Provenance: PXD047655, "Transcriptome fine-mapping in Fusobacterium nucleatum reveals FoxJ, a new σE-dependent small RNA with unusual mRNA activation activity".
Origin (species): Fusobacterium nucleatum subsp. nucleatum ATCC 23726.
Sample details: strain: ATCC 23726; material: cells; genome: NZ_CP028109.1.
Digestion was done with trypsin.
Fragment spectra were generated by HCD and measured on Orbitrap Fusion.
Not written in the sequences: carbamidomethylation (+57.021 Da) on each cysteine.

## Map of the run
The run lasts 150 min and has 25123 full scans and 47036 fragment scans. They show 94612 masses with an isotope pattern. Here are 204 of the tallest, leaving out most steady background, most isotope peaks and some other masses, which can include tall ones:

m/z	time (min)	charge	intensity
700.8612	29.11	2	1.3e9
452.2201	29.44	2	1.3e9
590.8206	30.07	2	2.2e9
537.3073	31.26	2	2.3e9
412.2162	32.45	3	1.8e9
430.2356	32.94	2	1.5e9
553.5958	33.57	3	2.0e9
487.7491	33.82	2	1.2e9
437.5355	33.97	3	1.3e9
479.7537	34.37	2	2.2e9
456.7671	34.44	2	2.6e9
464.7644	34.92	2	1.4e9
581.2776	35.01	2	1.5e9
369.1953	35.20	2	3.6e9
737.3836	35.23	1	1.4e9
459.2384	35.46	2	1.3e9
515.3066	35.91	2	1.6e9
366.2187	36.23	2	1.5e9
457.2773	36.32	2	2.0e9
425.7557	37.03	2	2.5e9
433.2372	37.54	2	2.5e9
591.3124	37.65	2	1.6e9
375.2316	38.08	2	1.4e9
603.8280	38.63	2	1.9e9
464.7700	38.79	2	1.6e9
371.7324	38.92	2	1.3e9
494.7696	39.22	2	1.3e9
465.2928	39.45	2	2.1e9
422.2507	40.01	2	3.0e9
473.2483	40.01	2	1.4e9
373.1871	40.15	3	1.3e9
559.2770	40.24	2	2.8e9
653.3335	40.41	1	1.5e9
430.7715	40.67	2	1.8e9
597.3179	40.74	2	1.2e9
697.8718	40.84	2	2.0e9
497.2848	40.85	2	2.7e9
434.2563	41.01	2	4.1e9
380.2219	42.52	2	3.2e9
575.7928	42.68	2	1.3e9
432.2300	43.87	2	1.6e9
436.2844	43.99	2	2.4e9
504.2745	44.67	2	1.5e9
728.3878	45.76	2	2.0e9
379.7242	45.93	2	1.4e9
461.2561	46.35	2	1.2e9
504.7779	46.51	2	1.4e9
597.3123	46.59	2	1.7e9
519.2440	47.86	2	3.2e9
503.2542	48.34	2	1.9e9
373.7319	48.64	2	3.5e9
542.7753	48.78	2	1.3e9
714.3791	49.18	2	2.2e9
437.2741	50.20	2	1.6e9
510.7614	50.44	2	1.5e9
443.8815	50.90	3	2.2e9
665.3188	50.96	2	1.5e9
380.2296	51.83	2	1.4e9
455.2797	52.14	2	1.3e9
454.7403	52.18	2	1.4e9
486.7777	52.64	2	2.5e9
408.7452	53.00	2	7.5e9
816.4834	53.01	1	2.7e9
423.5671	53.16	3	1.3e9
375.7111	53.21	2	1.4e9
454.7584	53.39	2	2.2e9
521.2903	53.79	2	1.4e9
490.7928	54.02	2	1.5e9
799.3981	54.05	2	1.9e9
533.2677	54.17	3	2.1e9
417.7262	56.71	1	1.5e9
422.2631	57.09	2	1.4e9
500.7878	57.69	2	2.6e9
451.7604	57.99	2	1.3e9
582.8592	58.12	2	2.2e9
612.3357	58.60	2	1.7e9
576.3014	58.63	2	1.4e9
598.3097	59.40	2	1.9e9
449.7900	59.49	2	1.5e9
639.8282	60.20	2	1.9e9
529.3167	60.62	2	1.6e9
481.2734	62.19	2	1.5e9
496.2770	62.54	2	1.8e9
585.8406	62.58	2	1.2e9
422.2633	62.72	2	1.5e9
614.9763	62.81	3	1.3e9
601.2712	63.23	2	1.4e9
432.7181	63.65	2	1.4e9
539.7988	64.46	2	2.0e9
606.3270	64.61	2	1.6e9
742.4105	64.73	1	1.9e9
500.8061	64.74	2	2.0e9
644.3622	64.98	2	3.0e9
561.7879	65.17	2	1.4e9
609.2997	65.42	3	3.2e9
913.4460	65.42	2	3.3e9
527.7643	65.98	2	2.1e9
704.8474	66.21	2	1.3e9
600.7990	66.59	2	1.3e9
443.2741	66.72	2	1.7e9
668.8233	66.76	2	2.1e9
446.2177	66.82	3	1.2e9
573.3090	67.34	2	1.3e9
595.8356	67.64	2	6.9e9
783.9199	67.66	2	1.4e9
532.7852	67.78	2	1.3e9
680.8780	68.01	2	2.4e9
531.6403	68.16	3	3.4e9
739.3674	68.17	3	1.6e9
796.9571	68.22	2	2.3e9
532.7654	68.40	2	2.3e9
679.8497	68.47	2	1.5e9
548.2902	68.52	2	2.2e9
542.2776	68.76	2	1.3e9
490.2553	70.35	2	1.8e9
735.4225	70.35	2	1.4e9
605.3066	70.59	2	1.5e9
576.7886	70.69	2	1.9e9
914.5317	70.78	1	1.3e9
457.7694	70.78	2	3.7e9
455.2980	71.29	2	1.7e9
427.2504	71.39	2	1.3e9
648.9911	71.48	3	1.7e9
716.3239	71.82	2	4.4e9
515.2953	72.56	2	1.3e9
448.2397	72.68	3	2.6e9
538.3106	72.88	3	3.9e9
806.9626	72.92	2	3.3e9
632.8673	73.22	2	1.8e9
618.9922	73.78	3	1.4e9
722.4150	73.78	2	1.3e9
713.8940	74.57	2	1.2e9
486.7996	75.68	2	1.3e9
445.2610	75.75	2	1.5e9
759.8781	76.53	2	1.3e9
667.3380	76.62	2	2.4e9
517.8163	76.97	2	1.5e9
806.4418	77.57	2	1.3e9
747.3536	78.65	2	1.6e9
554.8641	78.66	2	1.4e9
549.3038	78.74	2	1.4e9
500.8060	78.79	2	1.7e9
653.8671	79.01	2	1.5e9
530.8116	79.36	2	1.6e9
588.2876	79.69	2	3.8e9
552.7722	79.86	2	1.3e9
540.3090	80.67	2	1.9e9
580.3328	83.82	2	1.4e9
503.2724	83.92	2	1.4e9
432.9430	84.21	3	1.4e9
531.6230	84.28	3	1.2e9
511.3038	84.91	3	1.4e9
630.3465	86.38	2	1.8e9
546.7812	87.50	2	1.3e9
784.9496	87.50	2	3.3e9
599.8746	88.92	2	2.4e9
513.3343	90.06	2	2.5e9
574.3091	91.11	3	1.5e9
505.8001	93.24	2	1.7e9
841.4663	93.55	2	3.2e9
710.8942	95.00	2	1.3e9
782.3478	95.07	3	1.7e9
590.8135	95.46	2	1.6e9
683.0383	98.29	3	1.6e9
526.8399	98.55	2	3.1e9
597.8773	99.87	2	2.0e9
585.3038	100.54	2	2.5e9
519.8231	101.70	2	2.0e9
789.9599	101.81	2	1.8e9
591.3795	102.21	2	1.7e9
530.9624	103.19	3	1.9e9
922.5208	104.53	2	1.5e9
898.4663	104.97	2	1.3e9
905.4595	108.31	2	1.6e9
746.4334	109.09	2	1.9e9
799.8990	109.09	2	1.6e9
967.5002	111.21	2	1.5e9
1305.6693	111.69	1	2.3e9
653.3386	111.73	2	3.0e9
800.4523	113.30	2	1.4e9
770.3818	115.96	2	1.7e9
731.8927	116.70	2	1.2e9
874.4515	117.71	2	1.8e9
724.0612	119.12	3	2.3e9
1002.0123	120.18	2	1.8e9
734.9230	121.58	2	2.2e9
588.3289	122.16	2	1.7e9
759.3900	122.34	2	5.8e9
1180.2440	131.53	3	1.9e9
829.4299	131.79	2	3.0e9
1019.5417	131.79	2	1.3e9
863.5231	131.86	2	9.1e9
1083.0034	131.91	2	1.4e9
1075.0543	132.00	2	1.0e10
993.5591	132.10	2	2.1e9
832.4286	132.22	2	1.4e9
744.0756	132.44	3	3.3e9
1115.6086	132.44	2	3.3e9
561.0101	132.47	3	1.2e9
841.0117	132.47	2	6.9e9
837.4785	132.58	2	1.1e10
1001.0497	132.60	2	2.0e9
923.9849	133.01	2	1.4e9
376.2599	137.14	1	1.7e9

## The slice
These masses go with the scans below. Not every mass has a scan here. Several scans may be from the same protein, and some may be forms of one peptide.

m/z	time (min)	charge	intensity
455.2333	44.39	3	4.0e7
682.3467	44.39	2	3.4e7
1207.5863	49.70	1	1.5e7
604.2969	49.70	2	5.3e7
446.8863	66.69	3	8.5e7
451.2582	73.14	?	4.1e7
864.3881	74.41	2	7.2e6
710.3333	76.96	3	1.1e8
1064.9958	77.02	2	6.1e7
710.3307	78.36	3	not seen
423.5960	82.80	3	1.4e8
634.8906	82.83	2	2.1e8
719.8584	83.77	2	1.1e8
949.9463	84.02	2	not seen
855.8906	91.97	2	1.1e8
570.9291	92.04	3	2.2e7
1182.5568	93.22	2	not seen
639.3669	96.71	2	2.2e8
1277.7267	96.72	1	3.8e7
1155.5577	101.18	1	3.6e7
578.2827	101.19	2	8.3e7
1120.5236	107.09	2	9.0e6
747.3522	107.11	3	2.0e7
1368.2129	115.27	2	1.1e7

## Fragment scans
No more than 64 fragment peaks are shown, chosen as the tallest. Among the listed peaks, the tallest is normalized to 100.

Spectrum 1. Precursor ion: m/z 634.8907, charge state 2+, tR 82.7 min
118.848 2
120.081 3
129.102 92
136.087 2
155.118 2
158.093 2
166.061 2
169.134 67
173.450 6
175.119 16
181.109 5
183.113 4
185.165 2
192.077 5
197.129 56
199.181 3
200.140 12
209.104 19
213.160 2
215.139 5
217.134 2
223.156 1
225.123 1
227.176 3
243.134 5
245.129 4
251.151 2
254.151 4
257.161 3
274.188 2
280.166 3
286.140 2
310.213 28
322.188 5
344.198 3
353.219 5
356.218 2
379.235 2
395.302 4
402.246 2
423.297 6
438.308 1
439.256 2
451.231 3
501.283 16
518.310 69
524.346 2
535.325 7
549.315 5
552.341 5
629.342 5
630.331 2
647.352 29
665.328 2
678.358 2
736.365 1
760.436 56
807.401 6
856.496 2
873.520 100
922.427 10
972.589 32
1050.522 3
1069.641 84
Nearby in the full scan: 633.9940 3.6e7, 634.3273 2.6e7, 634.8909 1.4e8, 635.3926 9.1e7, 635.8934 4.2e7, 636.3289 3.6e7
Hits:
#1 AKPVLLEPFVR, probability 98%
Protein: Elongation factor G (fusA, D5REM4)
Peak annotations: 120.081: immonium F, 158.093: y1-17, 169.134: PV-28 internal, 175.119: y1, 183.113: b2-17, 185.165: VL-28 internal, 197.129: PV internal, 199.181: LL-28 internal, 200.140: b2, 213.160: VL internal, 215.139: LE-28 internal, 217.134: PF-28 internal, 225.123: LE-18 internal, 227.176: LL internal, 243.134: LE internal, 245.129: PF internal, 257.161: y2-17, 274.188: y2, 280.166: b3-17, 310.213: PVL internal, 344.198: PFV internal, 356.218: LLE internal, 379.235: b4-17, 423.297: PVLL internal, 438.308: KPVL internal, 501.283: y4-17, 518.310: y4, 535.325: y9^2, 552.341: PVLLE internal, 629.342: y5-18, 630.331: y5-17, 647.352: y5, 760.436: y6, 856.496: y7-17, 873.520: y7, 972.589: y8, 1069.641: y9
Further peaks fit a co-eluting peptide: AHLELGDLKDEEFLNR (3+, m/z 633.66): 209.104: b2, 322.188: b3, 402.246: y3, 451.231: b4, 549.315: y4, 678.358: y5, 736.365: b7, 807.401: y6, 922.427: y7, 1050.522: y8

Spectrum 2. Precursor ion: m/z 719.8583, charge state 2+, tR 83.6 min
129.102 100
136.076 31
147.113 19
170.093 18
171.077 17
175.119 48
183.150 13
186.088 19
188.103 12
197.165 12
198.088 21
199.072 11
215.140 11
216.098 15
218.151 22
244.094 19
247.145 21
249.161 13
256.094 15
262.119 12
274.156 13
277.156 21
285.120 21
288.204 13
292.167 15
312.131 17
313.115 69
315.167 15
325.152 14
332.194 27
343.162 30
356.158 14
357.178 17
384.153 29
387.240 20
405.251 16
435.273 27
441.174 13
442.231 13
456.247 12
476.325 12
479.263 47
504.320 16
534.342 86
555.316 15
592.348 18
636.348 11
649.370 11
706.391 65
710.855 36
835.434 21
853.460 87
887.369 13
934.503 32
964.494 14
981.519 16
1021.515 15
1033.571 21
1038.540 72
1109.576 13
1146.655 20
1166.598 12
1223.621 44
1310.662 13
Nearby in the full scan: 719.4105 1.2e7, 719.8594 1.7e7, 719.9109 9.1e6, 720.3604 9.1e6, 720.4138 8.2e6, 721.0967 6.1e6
Hits:
#1 QSGGAGQFGDVFIR, probability 99%
Protein: Elongation factor G (fusA, D5REM4)
Peak annotations: 175.119: y1, 186.088: GQ internal, 188.103: a2, 198.088: b2-18, 199.072: b2-17, 216.098: b2, 247.145: VF internal, 256.094: b3-17, 288.204: y2, 312.131: b4-18, 313.115: b4-17, 384.153: b5-17, 435.273: y3, 441.174: b6-17, 534.342: y4, 649.370: y5, 706.391: y6, 710.855: precursor-18^2, 853.460: y7, 887.369: b10-18, 964.494: y8-17, 981.519: y8, 1021.515: y9-17, 1038.540: y9, 1109.576: y10, 1166.598: y11, 1223.621: y12, 1310.662: y13
Further peaks fit a co-eluting peptide: KYLVVNEIFNAK (2+, m/z 719.41): 147.113: y1, 218.151: y2, 292.167: b2, 332.194: y3, 405.251: b3, 479.263: y4, 504.320: b4, 592.348: y5, 835.434: y7, 934.503: y8, 1033.571: y9, 1146.655: y10

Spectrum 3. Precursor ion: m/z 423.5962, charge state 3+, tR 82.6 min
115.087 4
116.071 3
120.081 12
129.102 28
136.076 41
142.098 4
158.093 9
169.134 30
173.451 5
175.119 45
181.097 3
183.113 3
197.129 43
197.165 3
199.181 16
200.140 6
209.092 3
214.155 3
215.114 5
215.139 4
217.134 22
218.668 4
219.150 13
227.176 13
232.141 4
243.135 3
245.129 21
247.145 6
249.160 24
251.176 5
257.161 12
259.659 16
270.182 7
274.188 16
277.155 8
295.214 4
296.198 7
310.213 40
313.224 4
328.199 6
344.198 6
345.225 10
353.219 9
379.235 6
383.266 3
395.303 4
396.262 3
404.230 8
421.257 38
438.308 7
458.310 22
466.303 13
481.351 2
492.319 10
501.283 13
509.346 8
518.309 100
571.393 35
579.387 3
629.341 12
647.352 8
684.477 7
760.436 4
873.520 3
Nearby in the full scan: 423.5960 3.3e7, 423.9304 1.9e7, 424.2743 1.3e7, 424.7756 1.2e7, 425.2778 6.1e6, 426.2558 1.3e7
Same neutral mass as scan 1, in a different charge state and at about the same time. Shared peaks include that scan's b2, y1, y2, y4, y5, y6 and y7.
Hits:
#1 AKPVLLEPFVR, probability 98%
Protein: Elongation factor G (fusA, D5REM4)
Peak annotations: 120.081: immonium F, 158.093: y1-17, 175.119: y1, 183.113: b2-17, 200.140: b2, 257.161: y2-17, 259.659: y4^2, 274.188: y2, 310.213: PVL internal, 344.198: PFV internal, 379.235: b4-17, 396.262: b4, 404.230: y3-17, 421.257: y3, 438.308: KPVL internal, 481.351: a5, 492.319: b5-17, 501.283: y4-17, 509.346: b5, 518.309: y4, 629.341: y5-18, 647.352: y5, 760.436: y6, 873.520: y7
Further peaks fit a co-eluting peptide: YLIIIGR (2+, m/z 424.27): 232.141: y2, 277.155: b2, 345.225: y3, 458.310: y4, 571.393: y5, 684.477: y6

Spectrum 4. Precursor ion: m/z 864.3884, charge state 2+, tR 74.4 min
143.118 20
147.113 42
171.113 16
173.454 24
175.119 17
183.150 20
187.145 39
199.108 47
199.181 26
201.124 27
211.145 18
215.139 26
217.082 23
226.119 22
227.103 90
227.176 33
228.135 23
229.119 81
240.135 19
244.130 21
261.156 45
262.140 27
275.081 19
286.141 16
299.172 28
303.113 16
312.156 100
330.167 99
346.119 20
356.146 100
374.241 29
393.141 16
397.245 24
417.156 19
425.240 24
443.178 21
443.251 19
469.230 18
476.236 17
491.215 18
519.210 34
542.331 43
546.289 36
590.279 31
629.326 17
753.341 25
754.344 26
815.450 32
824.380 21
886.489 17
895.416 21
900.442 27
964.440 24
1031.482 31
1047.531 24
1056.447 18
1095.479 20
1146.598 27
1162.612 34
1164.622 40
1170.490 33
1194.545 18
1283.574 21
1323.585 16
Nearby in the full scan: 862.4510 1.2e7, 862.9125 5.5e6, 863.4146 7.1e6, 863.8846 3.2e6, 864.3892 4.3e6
Hits:
#1 IPEEYMGDVM[Oxidation]GDLNK at M+1, probability 85%
#2 IPEEYM[Oxidation]GDVMGDLNK at M+1, probability 5%
Protein: Elongation factor G (fusA, D5REM4)
Peak annotations for the leading candidate: 147.113: y1, 183.150: a2, 211.145: b2, 244.130: y2-17, 261.156: y2, 374.241: y3, 469.230: b4, 546.289: y5, 629.326: y6-64, 900.442: y9-64, 964.440: y9, 1031.482: y10-64, 1095.479: y10, 1194.545: y11-64, 1323.585: y12-64

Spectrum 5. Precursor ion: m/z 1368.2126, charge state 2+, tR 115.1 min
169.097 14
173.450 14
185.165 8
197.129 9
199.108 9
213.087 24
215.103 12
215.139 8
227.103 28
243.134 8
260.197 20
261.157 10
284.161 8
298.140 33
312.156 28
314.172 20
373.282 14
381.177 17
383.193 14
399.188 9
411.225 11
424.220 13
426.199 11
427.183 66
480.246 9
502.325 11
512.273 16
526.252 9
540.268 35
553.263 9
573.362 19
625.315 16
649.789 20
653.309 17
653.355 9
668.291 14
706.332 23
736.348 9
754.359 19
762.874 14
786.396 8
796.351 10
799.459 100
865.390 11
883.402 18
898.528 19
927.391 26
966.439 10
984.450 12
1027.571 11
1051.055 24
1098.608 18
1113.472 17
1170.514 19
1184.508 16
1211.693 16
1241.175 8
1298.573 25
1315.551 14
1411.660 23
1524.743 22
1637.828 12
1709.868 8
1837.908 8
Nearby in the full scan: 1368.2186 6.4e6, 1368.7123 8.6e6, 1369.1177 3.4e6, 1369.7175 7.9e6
Hits:
#1 VLGMDHTETGEQLLLAEVPEAEILK, probability 99%
Protein: Elongation factor G (fusA, D5REM4)
Peak annotations: 185.165: a2, 197.129: VP internal, 199.108: PE-28 internal, 215.139: EI-28 internal, 227.103: PE internal, 243.134: EI internal, 260.197: y2, 298.140: PEA internal, 314.172: LAE internal, 373.282: y3, 427.183: PEAE internal, 502.325: y4, 540.268: PEAEI internal, 573.362: y5, 625.315: a6, 649.789: b12^2, 653.309: b6, 653.355: PEAEIL internal, 706.332: b13^2, 736.348: b7-18, 754.359: b7, 762.874: b14^2, 799.459: y7, 865.390: b8-18, 883.402: b8, 898.528: y8, 966.439: b9-18, 984.450: b9, 1027.571: y9, 1098.608: y10, 1170.514: b11, 1211.693: y11, 1298.573: b12, 1411.660: b13, 1524.743: b14, 1637.828: b15, 1837.908: b17

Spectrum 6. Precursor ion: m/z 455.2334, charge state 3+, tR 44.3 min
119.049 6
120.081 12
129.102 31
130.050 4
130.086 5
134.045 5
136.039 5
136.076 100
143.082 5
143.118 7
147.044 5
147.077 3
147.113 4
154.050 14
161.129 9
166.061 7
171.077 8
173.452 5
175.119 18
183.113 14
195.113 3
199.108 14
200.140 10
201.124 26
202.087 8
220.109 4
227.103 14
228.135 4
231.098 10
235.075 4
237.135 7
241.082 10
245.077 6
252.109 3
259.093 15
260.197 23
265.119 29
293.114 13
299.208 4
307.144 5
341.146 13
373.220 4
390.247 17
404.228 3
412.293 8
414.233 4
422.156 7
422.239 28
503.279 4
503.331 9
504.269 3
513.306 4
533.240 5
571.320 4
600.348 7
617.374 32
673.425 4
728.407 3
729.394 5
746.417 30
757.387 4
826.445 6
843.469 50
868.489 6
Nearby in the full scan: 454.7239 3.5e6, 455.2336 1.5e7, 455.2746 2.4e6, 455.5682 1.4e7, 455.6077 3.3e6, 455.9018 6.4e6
Hits:
#1 YEEVPENISKR, probability 99%
Protein: Elongation factor G (fusA, D5REM4)
Peak annotations: 136.076: immonium Y, 175.119: y1, 183.113: IS-18 internal, 199.108: PE-28 internal, 200.140: NI-28 internal, 201.124: IS internal, 227.103: PE internal, 228.135: NI internal, 231.098: EE-28 internal, 241.082: EE-18 internal, 259.093: EE internal, 265.119: a2, 293.114: b2, 341.146: PEN internal, 373.220: y3-17, 390.247: y3, 422.156: b3, 422.239: y7^2, 503.331: y4, 600.348: y5-17, 617.374: y5, 728.407: y6-18, 729.394: y6-17, 746.417: y6, 826.445: y7-17, 843.469: y7

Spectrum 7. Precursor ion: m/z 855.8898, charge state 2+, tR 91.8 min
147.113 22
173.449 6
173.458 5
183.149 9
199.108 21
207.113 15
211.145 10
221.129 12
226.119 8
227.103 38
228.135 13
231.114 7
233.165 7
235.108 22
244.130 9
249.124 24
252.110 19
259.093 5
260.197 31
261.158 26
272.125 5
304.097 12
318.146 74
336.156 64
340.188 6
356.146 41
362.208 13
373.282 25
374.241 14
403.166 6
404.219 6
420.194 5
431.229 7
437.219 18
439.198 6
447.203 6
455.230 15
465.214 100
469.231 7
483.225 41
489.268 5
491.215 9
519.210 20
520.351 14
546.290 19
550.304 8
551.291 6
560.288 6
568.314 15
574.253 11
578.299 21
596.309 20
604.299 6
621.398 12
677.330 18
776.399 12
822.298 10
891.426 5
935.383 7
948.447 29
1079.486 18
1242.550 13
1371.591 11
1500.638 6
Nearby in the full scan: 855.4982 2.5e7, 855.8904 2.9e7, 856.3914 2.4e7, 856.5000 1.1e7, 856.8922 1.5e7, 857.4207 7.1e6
Hits:
#1 IPEEYMGDVMGDLNK, probability 99%
Protein: Elongation factor G (fusA, D5REM4)
Peak annotations: 147.113: y1, 183.149: a2, 211.145: b2, 244.130: y2-17, 261.158: y2, 272.125: GDV internal, 304.097: MGD internal, 340.188: b3, 356.146: PEE internal, 374.241: y3, 403.166: MGDV internal, 469.231: b4, 489.268: y4, 519.210: PEEY internal, 546.290: y5, 677.330: y6, 776.399: y7, 891.426: y8, 935.383: b8, 948.447: y9, 1079.486: y10, 1242.550: y11, 1371.591: y12, 1500.638: y13

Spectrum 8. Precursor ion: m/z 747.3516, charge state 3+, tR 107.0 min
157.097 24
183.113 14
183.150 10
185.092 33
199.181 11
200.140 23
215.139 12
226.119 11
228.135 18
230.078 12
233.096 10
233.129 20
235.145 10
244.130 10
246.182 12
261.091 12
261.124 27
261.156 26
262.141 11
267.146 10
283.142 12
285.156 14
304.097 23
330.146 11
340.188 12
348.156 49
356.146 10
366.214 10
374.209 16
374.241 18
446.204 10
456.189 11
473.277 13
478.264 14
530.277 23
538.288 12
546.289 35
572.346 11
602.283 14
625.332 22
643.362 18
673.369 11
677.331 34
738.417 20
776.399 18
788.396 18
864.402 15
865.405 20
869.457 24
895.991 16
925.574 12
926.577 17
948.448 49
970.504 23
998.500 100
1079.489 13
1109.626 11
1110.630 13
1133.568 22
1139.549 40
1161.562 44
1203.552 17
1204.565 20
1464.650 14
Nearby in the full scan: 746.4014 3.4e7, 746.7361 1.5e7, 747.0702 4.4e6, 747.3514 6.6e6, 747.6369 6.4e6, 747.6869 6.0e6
Against scan 7, this peptide measures about 529.27 Da heavier. Recurring here: scan 7's y2, y3, y5, y6, y7, y9 and y10. Shifted by that mass: that scan's b3 to 869.457 (b7 here), b4 to 998.500 (b8 here), b8 to 1464.650 (b12 here).
Hits:
#1 MEIRIPEEYMGDVMGDLNK, probability 99%
Protein: Elongation factor G (fusA, D5REM4)
Peak annotations: 233.096: a2, 244.130: y2-17, 261.091: b2, 261.156: y2, 304.097: MGD internal, 340.188: IPE internal, 356.146: PEE internal, 374.241: y3, 530.277: b4, 546.289: y5, 643.362: b5, 677.331: y6, 776.399: y7, 869.457: b7, 948.448: y9, 970.504: a8, 998.500: b8, 1079.489: y10, 1133.568: a9, 1161.562: b9, 1464.650: b12

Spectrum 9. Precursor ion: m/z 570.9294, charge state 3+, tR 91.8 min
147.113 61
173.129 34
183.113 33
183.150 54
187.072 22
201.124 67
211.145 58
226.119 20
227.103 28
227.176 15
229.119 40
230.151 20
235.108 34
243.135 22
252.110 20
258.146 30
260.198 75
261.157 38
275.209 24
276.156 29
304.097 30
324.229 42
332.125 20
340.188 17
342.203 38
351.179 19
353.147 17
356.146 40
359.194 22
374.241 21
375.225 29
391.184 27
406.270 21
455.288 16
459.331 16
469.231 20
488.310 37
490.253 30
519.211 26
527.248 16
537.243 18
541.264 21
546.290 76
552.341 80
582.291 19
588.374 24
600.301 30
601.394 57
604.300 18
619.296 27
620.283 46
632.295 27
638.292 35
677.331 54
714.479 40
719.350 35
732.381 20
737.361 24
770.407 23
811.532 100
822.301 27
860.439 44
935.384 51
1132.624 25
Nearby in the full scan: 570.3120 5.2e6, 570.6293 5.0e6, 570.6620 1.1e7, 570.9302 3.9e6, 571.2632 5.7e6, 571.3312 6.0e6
Same neutral mass as scan 7, at another charge and at about the same time. Shared peaks include scan 7's b3, b4, b8, y1, y2, y3, y5 and y6.
Hits:
#1 IPEEYMGDVMGDLNK, probability 99%
Protein: Elongation factor G (fusA, D5REM4)
Peak annotations: 147.113: y1, 183.150: a2, 211.145: b2, 261.157: y2, 304.097: MGD internal, 340.188: b3, 356.146: PEE internal, 374.241: y3, 469.231: b4, 519.211: PEEY internal, 546.290: y5, 604.300: a5, 632.295: b5, 677.331: y6, 935.384: b8
Further peaks fit a co-eluting peptide: TKEPGSLGEPLLLDIK (3+, m/z 570.66): 230.151: b2, 260.198: y2, 359.194: b3, 375.225: y3, 488.310: y4, 600.301: b6, 601.394: y5, 714.479: y6, 770.407: b8, 811.532: y7

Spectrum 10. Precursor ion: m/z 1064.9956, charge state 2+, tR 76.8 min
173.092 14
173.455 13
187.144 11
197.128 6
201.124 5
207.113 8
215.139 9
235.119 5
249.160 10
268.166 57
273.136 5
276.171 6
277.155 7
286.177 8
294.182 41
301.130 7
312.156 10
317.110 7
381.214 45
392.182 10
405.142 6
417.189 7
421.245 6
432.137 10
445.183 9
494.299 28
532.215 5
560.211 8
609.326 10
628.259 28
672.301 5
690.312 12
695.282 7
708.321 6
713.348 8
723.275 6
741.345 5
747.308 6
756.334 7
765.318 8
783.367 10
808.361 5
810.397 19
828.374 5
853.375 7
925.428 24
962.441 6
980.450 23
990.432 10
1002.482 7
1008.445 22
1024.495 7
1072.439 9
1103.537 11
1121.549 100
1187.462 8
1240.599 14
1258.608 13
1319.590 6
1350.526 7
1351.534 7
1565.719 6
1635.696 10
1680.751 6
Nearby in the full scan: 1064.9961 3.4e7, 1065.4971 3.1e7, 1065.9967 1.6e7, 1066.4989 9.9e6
Hits:
#1 ATLYDGSYHPVDSNDLSFK, probability 99%
Protein: Elongation factor G (fusA, D5REM4)
Peak annotations: 173.092: b2, 187.144: TL-28 internal, 197.128: PV internal, 201.124: LS internal, 215.139: TL internal, 235.119: HP internal, 268.166: b3-18, 273.136: YH-28 internal, 276.171: y2-18, 277.155: y2-17, 286.177: b3, 294.182: y2, 301.130: YH internal, 312.156: PVD internal, 317.110: DSN internal, 381.214: y3, 392.182: LYD internal, 432.137: DSND internal, 445.183: GSYH internal, 494.299: y4, 609.326: y5, 628.259: PVDSND internal, 690.312: b7-18, 708.321: b7, 783.367: y14^2, 810.397: y7, 853.375: b8-18, 925.428: y8, 980.450: a9, 990.432: b9-18, 1008.445: b9, 1024.495: y9, 1103.537: y10-18, 1121.549: y10, 1240.599: y11-18, 1258.608: y11, 1319.590: b12, 1565.719: y14, 1635.696: b15, 1680.751: y15

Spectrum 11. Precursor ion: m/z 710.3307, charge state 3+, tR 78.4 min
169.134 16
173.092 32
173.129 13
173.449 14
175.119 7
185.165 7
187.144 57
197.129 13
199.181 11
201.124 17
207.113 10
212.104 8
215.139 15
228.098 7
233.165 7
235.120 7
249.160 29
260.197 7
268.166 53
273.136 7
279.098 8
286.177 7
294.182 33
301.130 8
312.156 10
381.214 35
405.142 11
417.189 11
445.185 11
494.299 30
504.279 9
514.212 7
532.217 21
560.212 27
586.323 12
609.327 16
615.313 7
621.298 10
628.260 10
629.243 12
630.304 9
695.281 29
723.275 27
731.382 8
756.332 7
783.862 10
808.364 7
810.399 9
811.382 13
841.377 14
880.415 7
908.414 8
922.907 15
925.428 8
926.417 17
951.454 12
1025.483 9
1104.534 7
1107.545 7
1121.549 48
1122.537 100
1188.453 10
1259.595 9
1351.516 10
The same neutral mass as scan 10, in a different charge state, but 2 min later. Recurring here: that scan's b3, y2, y3, y4, y5, y7, y8 and y10.
Hits:
#1 ATLYDGSYHPVDSNDLSFK, probability 99%
Protein: Elongation factor G (fusA, D5REM4)
Peak annotations: 173.092: b2, 268.166: b3-18, 286.177: b3, 294.182: y2, 312.156: PVD internal, 381.214: y3, 445.185: GSYH internal, 494.299: y4, 609.327: y5, 628.260: PVDSND internal, 810.399: y7, 925.428: y8, 1121.549: y10

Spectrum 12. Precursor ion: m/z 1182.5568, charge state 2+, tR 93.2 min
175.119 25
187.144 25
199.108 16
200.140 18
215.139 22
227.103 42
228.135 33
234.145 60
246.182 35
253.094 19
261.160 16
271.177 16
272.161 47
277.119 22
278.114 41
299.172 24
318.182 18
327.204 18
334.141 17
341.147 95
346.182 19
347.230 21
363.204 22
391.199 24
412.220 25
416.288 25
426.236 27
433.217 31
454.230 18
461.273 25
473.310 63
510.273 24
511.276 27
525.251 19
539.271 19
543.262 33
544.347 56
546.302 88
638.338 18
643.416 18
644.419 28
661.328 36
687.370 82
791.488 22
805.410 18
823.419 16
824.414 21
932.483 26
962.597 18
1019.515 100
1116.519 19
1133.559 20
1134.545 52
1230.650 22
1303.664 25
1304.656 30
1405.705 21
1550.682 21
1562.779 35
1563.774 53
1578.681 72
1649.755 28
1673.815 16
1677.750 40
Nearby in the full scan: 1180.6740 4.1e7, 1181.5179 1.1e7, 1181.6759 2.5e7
Hits:
#1 GEFEYEFVRYEEVPENISK, probability 90%
Protein: Elongation factor G (fusA, D5REM4)
Peak annotations: 234.145: y2, 334.141: b3, 347.230: y3, 461.273: y4, 687.370: y6, 805.410: y13^2, 1550.682: a12, 1578.681: b12, 1649.755: a13, 1677.750: b13

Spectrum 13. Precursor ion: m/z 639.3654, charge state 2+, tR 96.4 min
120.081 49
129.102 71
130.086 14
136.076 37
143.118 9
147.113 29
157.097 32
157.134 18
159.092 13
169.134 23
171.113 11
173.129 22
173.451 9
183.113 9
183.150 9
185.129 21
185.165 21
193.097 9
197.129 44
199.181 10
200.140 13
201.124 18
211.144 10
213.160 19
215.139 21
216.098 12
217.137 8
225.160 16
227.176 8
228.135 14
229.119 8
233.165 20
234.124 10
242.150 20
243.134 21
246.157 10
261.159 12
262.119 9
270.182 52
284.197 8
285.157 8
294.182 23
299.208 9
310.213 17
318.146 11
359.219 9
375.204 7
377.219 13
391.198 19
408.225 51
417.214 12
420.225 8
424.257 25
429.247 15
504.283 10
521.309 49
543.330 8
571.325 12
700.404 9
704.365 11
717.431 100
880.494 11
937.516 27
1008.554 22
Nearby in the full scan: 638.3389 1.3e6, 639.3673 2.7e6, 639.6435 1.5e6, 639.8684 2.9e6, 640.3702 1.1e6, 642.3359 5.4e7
Hits:
#1 GVLAGYPVINFK, probability 99%
Protein: Elongation factor G (fusA, D5REM4)
Peak annotations: 120.081: immonium F, 129.102: a2, 130.086: y1-17, 136.076: immonium Y, 147.113: y1, 157.097: b2, 157.134: LA-28 internal, 169.134: PV-28 internal, 185.129: LA internal, 185.165: VL-28 internal, 197.129: PV internal, 200.140: IN-28 internal, 213.160: VL internal, 228.135: IN internal, 234.124: NF-28 internal, 242.150: LAG internal, 262.119: NF internal, 270.182: b3, 284.197: VLA internal, 294.182: y2, 310.213: PVI internal, 318.146: GYP internal, 359.219: y6^2, 375.204: INF internal, 391.198: y3-17, 408.225: y3, 417.214: GYPV internal, 424.257: PVIN internal, 504.283: y4-17, 521.309: y4, 571.325: PVINF internal, 700.404: y6-17, 717.431: y6, 880.494: y7, 937.516: y8, 1008.554: y9

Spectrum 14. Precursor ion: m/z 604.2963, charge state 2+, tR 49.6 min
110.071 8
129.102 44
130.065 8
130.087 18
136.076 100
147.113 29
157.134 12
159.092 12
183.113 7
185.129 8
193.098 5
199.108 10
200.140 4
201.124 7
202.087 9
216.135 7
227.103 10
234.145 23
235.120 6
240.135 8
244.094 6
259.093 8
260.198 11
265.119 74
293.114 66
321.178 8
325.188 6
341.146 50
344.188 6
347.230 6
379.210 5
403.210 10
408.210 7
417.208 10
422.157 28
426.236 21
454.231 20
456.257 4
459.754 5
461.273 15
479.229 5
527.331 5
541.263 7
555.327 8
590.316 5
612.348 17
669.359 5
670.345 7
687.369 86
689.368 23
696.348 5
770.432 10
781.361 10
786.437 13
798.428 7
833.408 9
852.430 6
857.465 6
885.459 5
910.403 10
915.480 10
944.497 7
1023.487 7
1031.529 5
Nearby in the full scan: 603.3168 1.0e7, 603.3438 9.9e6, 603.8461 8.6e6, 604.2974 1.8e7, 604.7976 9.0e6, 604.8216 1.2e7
Against scan 6, the neutral mass is about 156.10 Da lighter. Recurring here: scan 6's b2 and b3. Shifted by that mass: that scan's y3 to 234.145 (y2 here), y4 to 347.230 (y3 here), y5 to 461.273 (y4 here), y6 to 590.316 (y5 here), y7 to 687.369 (y6 here).
Hits:
#1 YEEVPENISK, probability 99%
Protein: Elongation factor G (fusA, D5REM4)
Peak annotations: 129.102: y1-18, 130.087: y1-17, 136.076: immonium Y, 147.113: y1, 183.113: IS-18 internal, 199.108: PE-28 internal, 201.124: IS internal, 216.135: y2-18, 227.103: PE internal, 234.145: y2, 244.094: EN internal, 259.093: EE internal, 265.119: a2, 293.114: b2, 341.146: PEN internal, 344.188: y6^2, 347.230: y3, 422.157: b3, 454.231: PENI internal, 461.273: y4, 541.263: PENIS internal, 590.316: y5, 669.359: y6-18, 670.345: y6-17, 687.369: y6, 786.437: y7, 915.480: y8
Further peaks fit a co-eluting peptide: RGELVGWSSSK (2+, m/z 603.32): 321.178: y3, 408.210: y4, 456.257: b4, 555.327: b5, 612.348: b6, 798.428: b7, 885.459: b8

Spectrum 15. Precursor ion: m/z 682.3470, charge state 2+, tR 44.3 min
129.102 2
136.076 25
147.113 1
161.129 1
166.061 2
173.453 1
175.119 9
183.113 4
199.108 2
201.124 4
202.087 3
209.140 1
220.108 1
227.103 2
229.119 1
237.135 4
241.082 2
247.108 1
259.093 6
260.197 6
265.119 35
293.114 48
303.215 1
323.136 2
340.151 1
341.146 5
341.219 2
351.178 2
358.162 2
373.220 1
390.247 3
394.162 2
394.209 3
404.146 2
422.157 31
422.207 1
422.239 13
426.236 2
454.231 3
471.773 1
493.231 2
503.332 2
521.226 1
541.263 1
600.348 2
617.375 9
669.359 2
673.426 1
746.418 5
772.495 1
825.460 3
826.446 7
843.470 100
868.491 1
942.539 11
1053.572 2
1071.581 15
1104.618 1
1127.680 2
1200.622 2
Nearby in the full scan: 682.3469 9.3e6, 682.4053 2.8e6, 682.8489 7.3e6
The same neutral mass as scan 6, at another charge and at about the same time. The peaks in common include that scan's b3, y1, y3, y4, y5, y6, y7 and y7^2.
Hits:
#1 YEEVPENISKR, probability 99%
Protein: Elongation factor G (fusA, D5REM4)
Peak annotations: 136.076: immonium Y, 175.119: y1, 183.113: IS-18 internal, 199.108: PE-28 internal, 201.124: IS internal, 227.103: PE internal, 229.119: EV internal, 241.082: EE-18 internal, 259.093: EE internal, 265.119: a2, 293.114: b2, 303.215: y2, 323.136: PEN-18 internal, 340.151: EEV-18 internal, 341.146: PEN internal, 358.162: EEV internal, 373.220: y3-17, 390.247: y3, 394.162: a3, 404.146: b3-18, 422.157: b3, 422.239: y7^2, 454.231: PENI internal, 471.773: y8^2, 493.231: a4, 503.332: y4, 521.226: b4, 541.263: PENIS internal, 600.348: y5-17, 617.375: y5, 669.359: PENISK internal, 746.418: y6, 825.460: y7-18, 826.446: y7-17, 843.470: y7, 942.539: y8, 1053.572: y9-18, 1071.581: y9, 1200.622: y10

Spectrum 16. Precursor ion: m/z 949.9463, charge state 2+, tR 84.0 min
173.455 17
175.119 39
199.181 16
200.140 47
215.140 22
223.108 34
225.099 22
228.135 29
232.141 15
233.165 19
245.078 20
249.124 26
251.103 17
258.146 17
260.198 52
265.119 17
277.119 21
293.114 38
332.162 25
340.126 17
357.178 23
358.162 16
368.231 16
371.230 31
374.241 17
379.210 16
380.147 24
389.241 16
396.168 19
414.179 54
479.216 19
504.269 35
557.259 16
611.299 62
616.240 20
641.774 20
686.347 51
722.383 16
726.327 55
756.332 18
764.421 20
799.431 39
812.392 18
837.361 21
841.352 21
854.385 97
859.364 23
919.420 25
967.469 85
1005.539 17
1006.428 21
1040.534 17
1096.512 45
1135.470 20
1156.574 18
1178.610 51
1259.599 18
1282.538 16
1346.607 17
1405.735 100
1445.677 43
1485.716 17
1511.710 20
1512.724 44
Hits:
#1 FEHSDKDFEFIDEIK, probability 99%
Protein: Elongation factor G (fusA, D5REM4)
Peak annotations: 249.124: a2, 260.198: y2, 277.119: b2, 340.126: HSD internal, 358.162: IDE internal, 371.230: y3-18, 389.241: y3, 396.168: b3-18, 414.179: b3, 504.269: y4, 616.240: b5, 641.774: b10^2, 726.327: b6-18, 764.421: y6, 841.352: b7-18, 859.364: b7, 1006.428: b8, 1040.534: y8, 1135.470: b9, 1282.538: b10, 1485.716: y12

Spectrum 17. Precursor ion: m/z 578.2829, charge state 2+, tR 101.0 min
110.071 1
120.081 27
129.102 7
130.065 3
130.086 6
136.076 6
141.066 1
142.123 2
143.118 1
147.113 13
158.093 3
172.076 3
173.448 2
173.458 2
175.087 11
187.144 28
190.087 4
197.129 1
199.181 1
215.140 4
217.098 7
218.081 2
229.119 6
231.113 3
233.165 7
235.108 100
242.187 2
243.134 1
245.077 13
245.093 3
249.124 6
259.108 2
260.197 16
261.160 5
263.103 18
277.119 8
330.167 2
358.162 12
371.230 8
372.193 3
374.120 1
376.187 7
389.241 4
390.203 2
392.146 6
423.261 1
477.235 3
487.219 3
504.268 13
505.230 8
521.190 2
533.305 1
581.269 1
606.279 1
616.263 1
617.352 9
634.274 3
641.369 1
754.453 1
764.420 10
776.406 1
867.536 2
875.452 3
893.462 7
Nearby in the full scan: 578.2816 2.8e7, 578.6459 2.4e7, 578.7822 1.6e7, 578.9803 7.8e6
Against scan 16, the neutral mass is about 743.33 Da lighter. The peaks in common include scan 16's y2, y3, y4 and y6. Moved by the same mass: scan 16's b8 to 263.103 (b2 here), b9 to 392.146 (b3 here).
Hits:
#1 DFEFIDEIK, probability 99%
Protein: Elongation factor G (fusA, D5REM4)
Peak annotations: 120.081: immonium F, 129.102: y1-18, 130.086: y1-17, 147.113: y1, 215.140: EI-28 internal, 229.119: ID internal, 233.165: FI-28 internal, 235.108: a2, 242.187: y2-18, 243.134: EI internal, 245.077: DE internal, 245.093: b2-18, 249.124: FE-28 internal, 259.108: FE-18 internal, 260.197: y2, 261.160: FI internal, 263.103: b2, 277.119: FE internal, 358.162: IDE internal, 371.230: y3-18, 372.193: EFI-18 internal, 376.187: FID internal, 389.241: y3, 390.203: EFI internal, 392.146: b3, 504.268: y4, 505.230: EFID internal, 617.352: y5, 764.420: y6, 875.452: y7-18, 893.462: y7

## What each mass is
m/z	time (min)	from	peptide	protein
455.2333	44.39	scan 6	YEEVPENISKR	fusA
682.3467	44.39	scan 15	YEEVPENISKR	fusA
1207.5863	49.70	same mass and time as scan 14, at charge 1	YEEVPENISK	fusA
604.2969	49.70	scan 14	YEEVPENISK	fusA
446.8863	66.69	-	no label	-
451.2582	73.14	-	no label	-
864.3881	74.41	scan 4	IPEEYMGDVM[Oxidation]GDLNK at M+1 (site uncertain)	fusA
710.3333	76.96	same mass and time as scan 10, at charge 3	ATLYDGSYHPVDSNDLSFK	fusA
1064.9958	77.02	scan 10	ATLYDGSYHPVDSNDLSFK	fusA
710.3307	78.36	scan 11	ATLYDGSYHPVDSNDLSFK	fusA
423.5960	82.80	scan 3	AKPVLLEPFVR	fusA
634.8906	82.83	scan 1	AKPVLLEPFVR	fusA
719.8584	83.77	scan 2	QSGGAGQFGDVFIR	fusA
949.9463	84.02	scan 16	FEHSDKDFEFIDEIK	fusA
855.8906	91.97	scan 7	IPEEYMGDVMGDLNK	fusA
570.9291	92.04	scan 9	IPEEYMGDVMGDLNK	fusA
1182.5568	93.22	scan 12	GEFEYEFVRYEEVPENISK	fusA
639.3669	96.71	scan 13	GVLAGYPVINFK	fusA
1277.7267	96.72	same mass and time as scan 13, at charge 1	GVLAGYPVINFK	fusA
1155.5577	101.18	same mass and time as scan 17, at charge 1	DFEFIDEIK	fusA
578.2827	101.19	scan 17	DFEFIDEIK	fusA
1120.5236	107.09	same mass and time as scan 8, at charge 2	MEIRIPEEYMGDVMGDLNK	fusA
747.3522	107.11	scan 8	MEIRIPEEYMGDVMGDLNK	fusA
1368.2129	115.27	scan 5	VLGMDHTETGEQLLLAEVPEAEILK	fusA

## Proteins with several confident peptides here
- Scans 1, 2, 3, 4, 5, 6, 7, 8, 9, 10, 11, 12, 13, 14, 15, 16 and 17: 12 peptides of Elongation factor G (fusA, D5REM4). These scans cover residues 496-524, 547-577, 591-620, 625-649 and 662-681 of its 690 residues.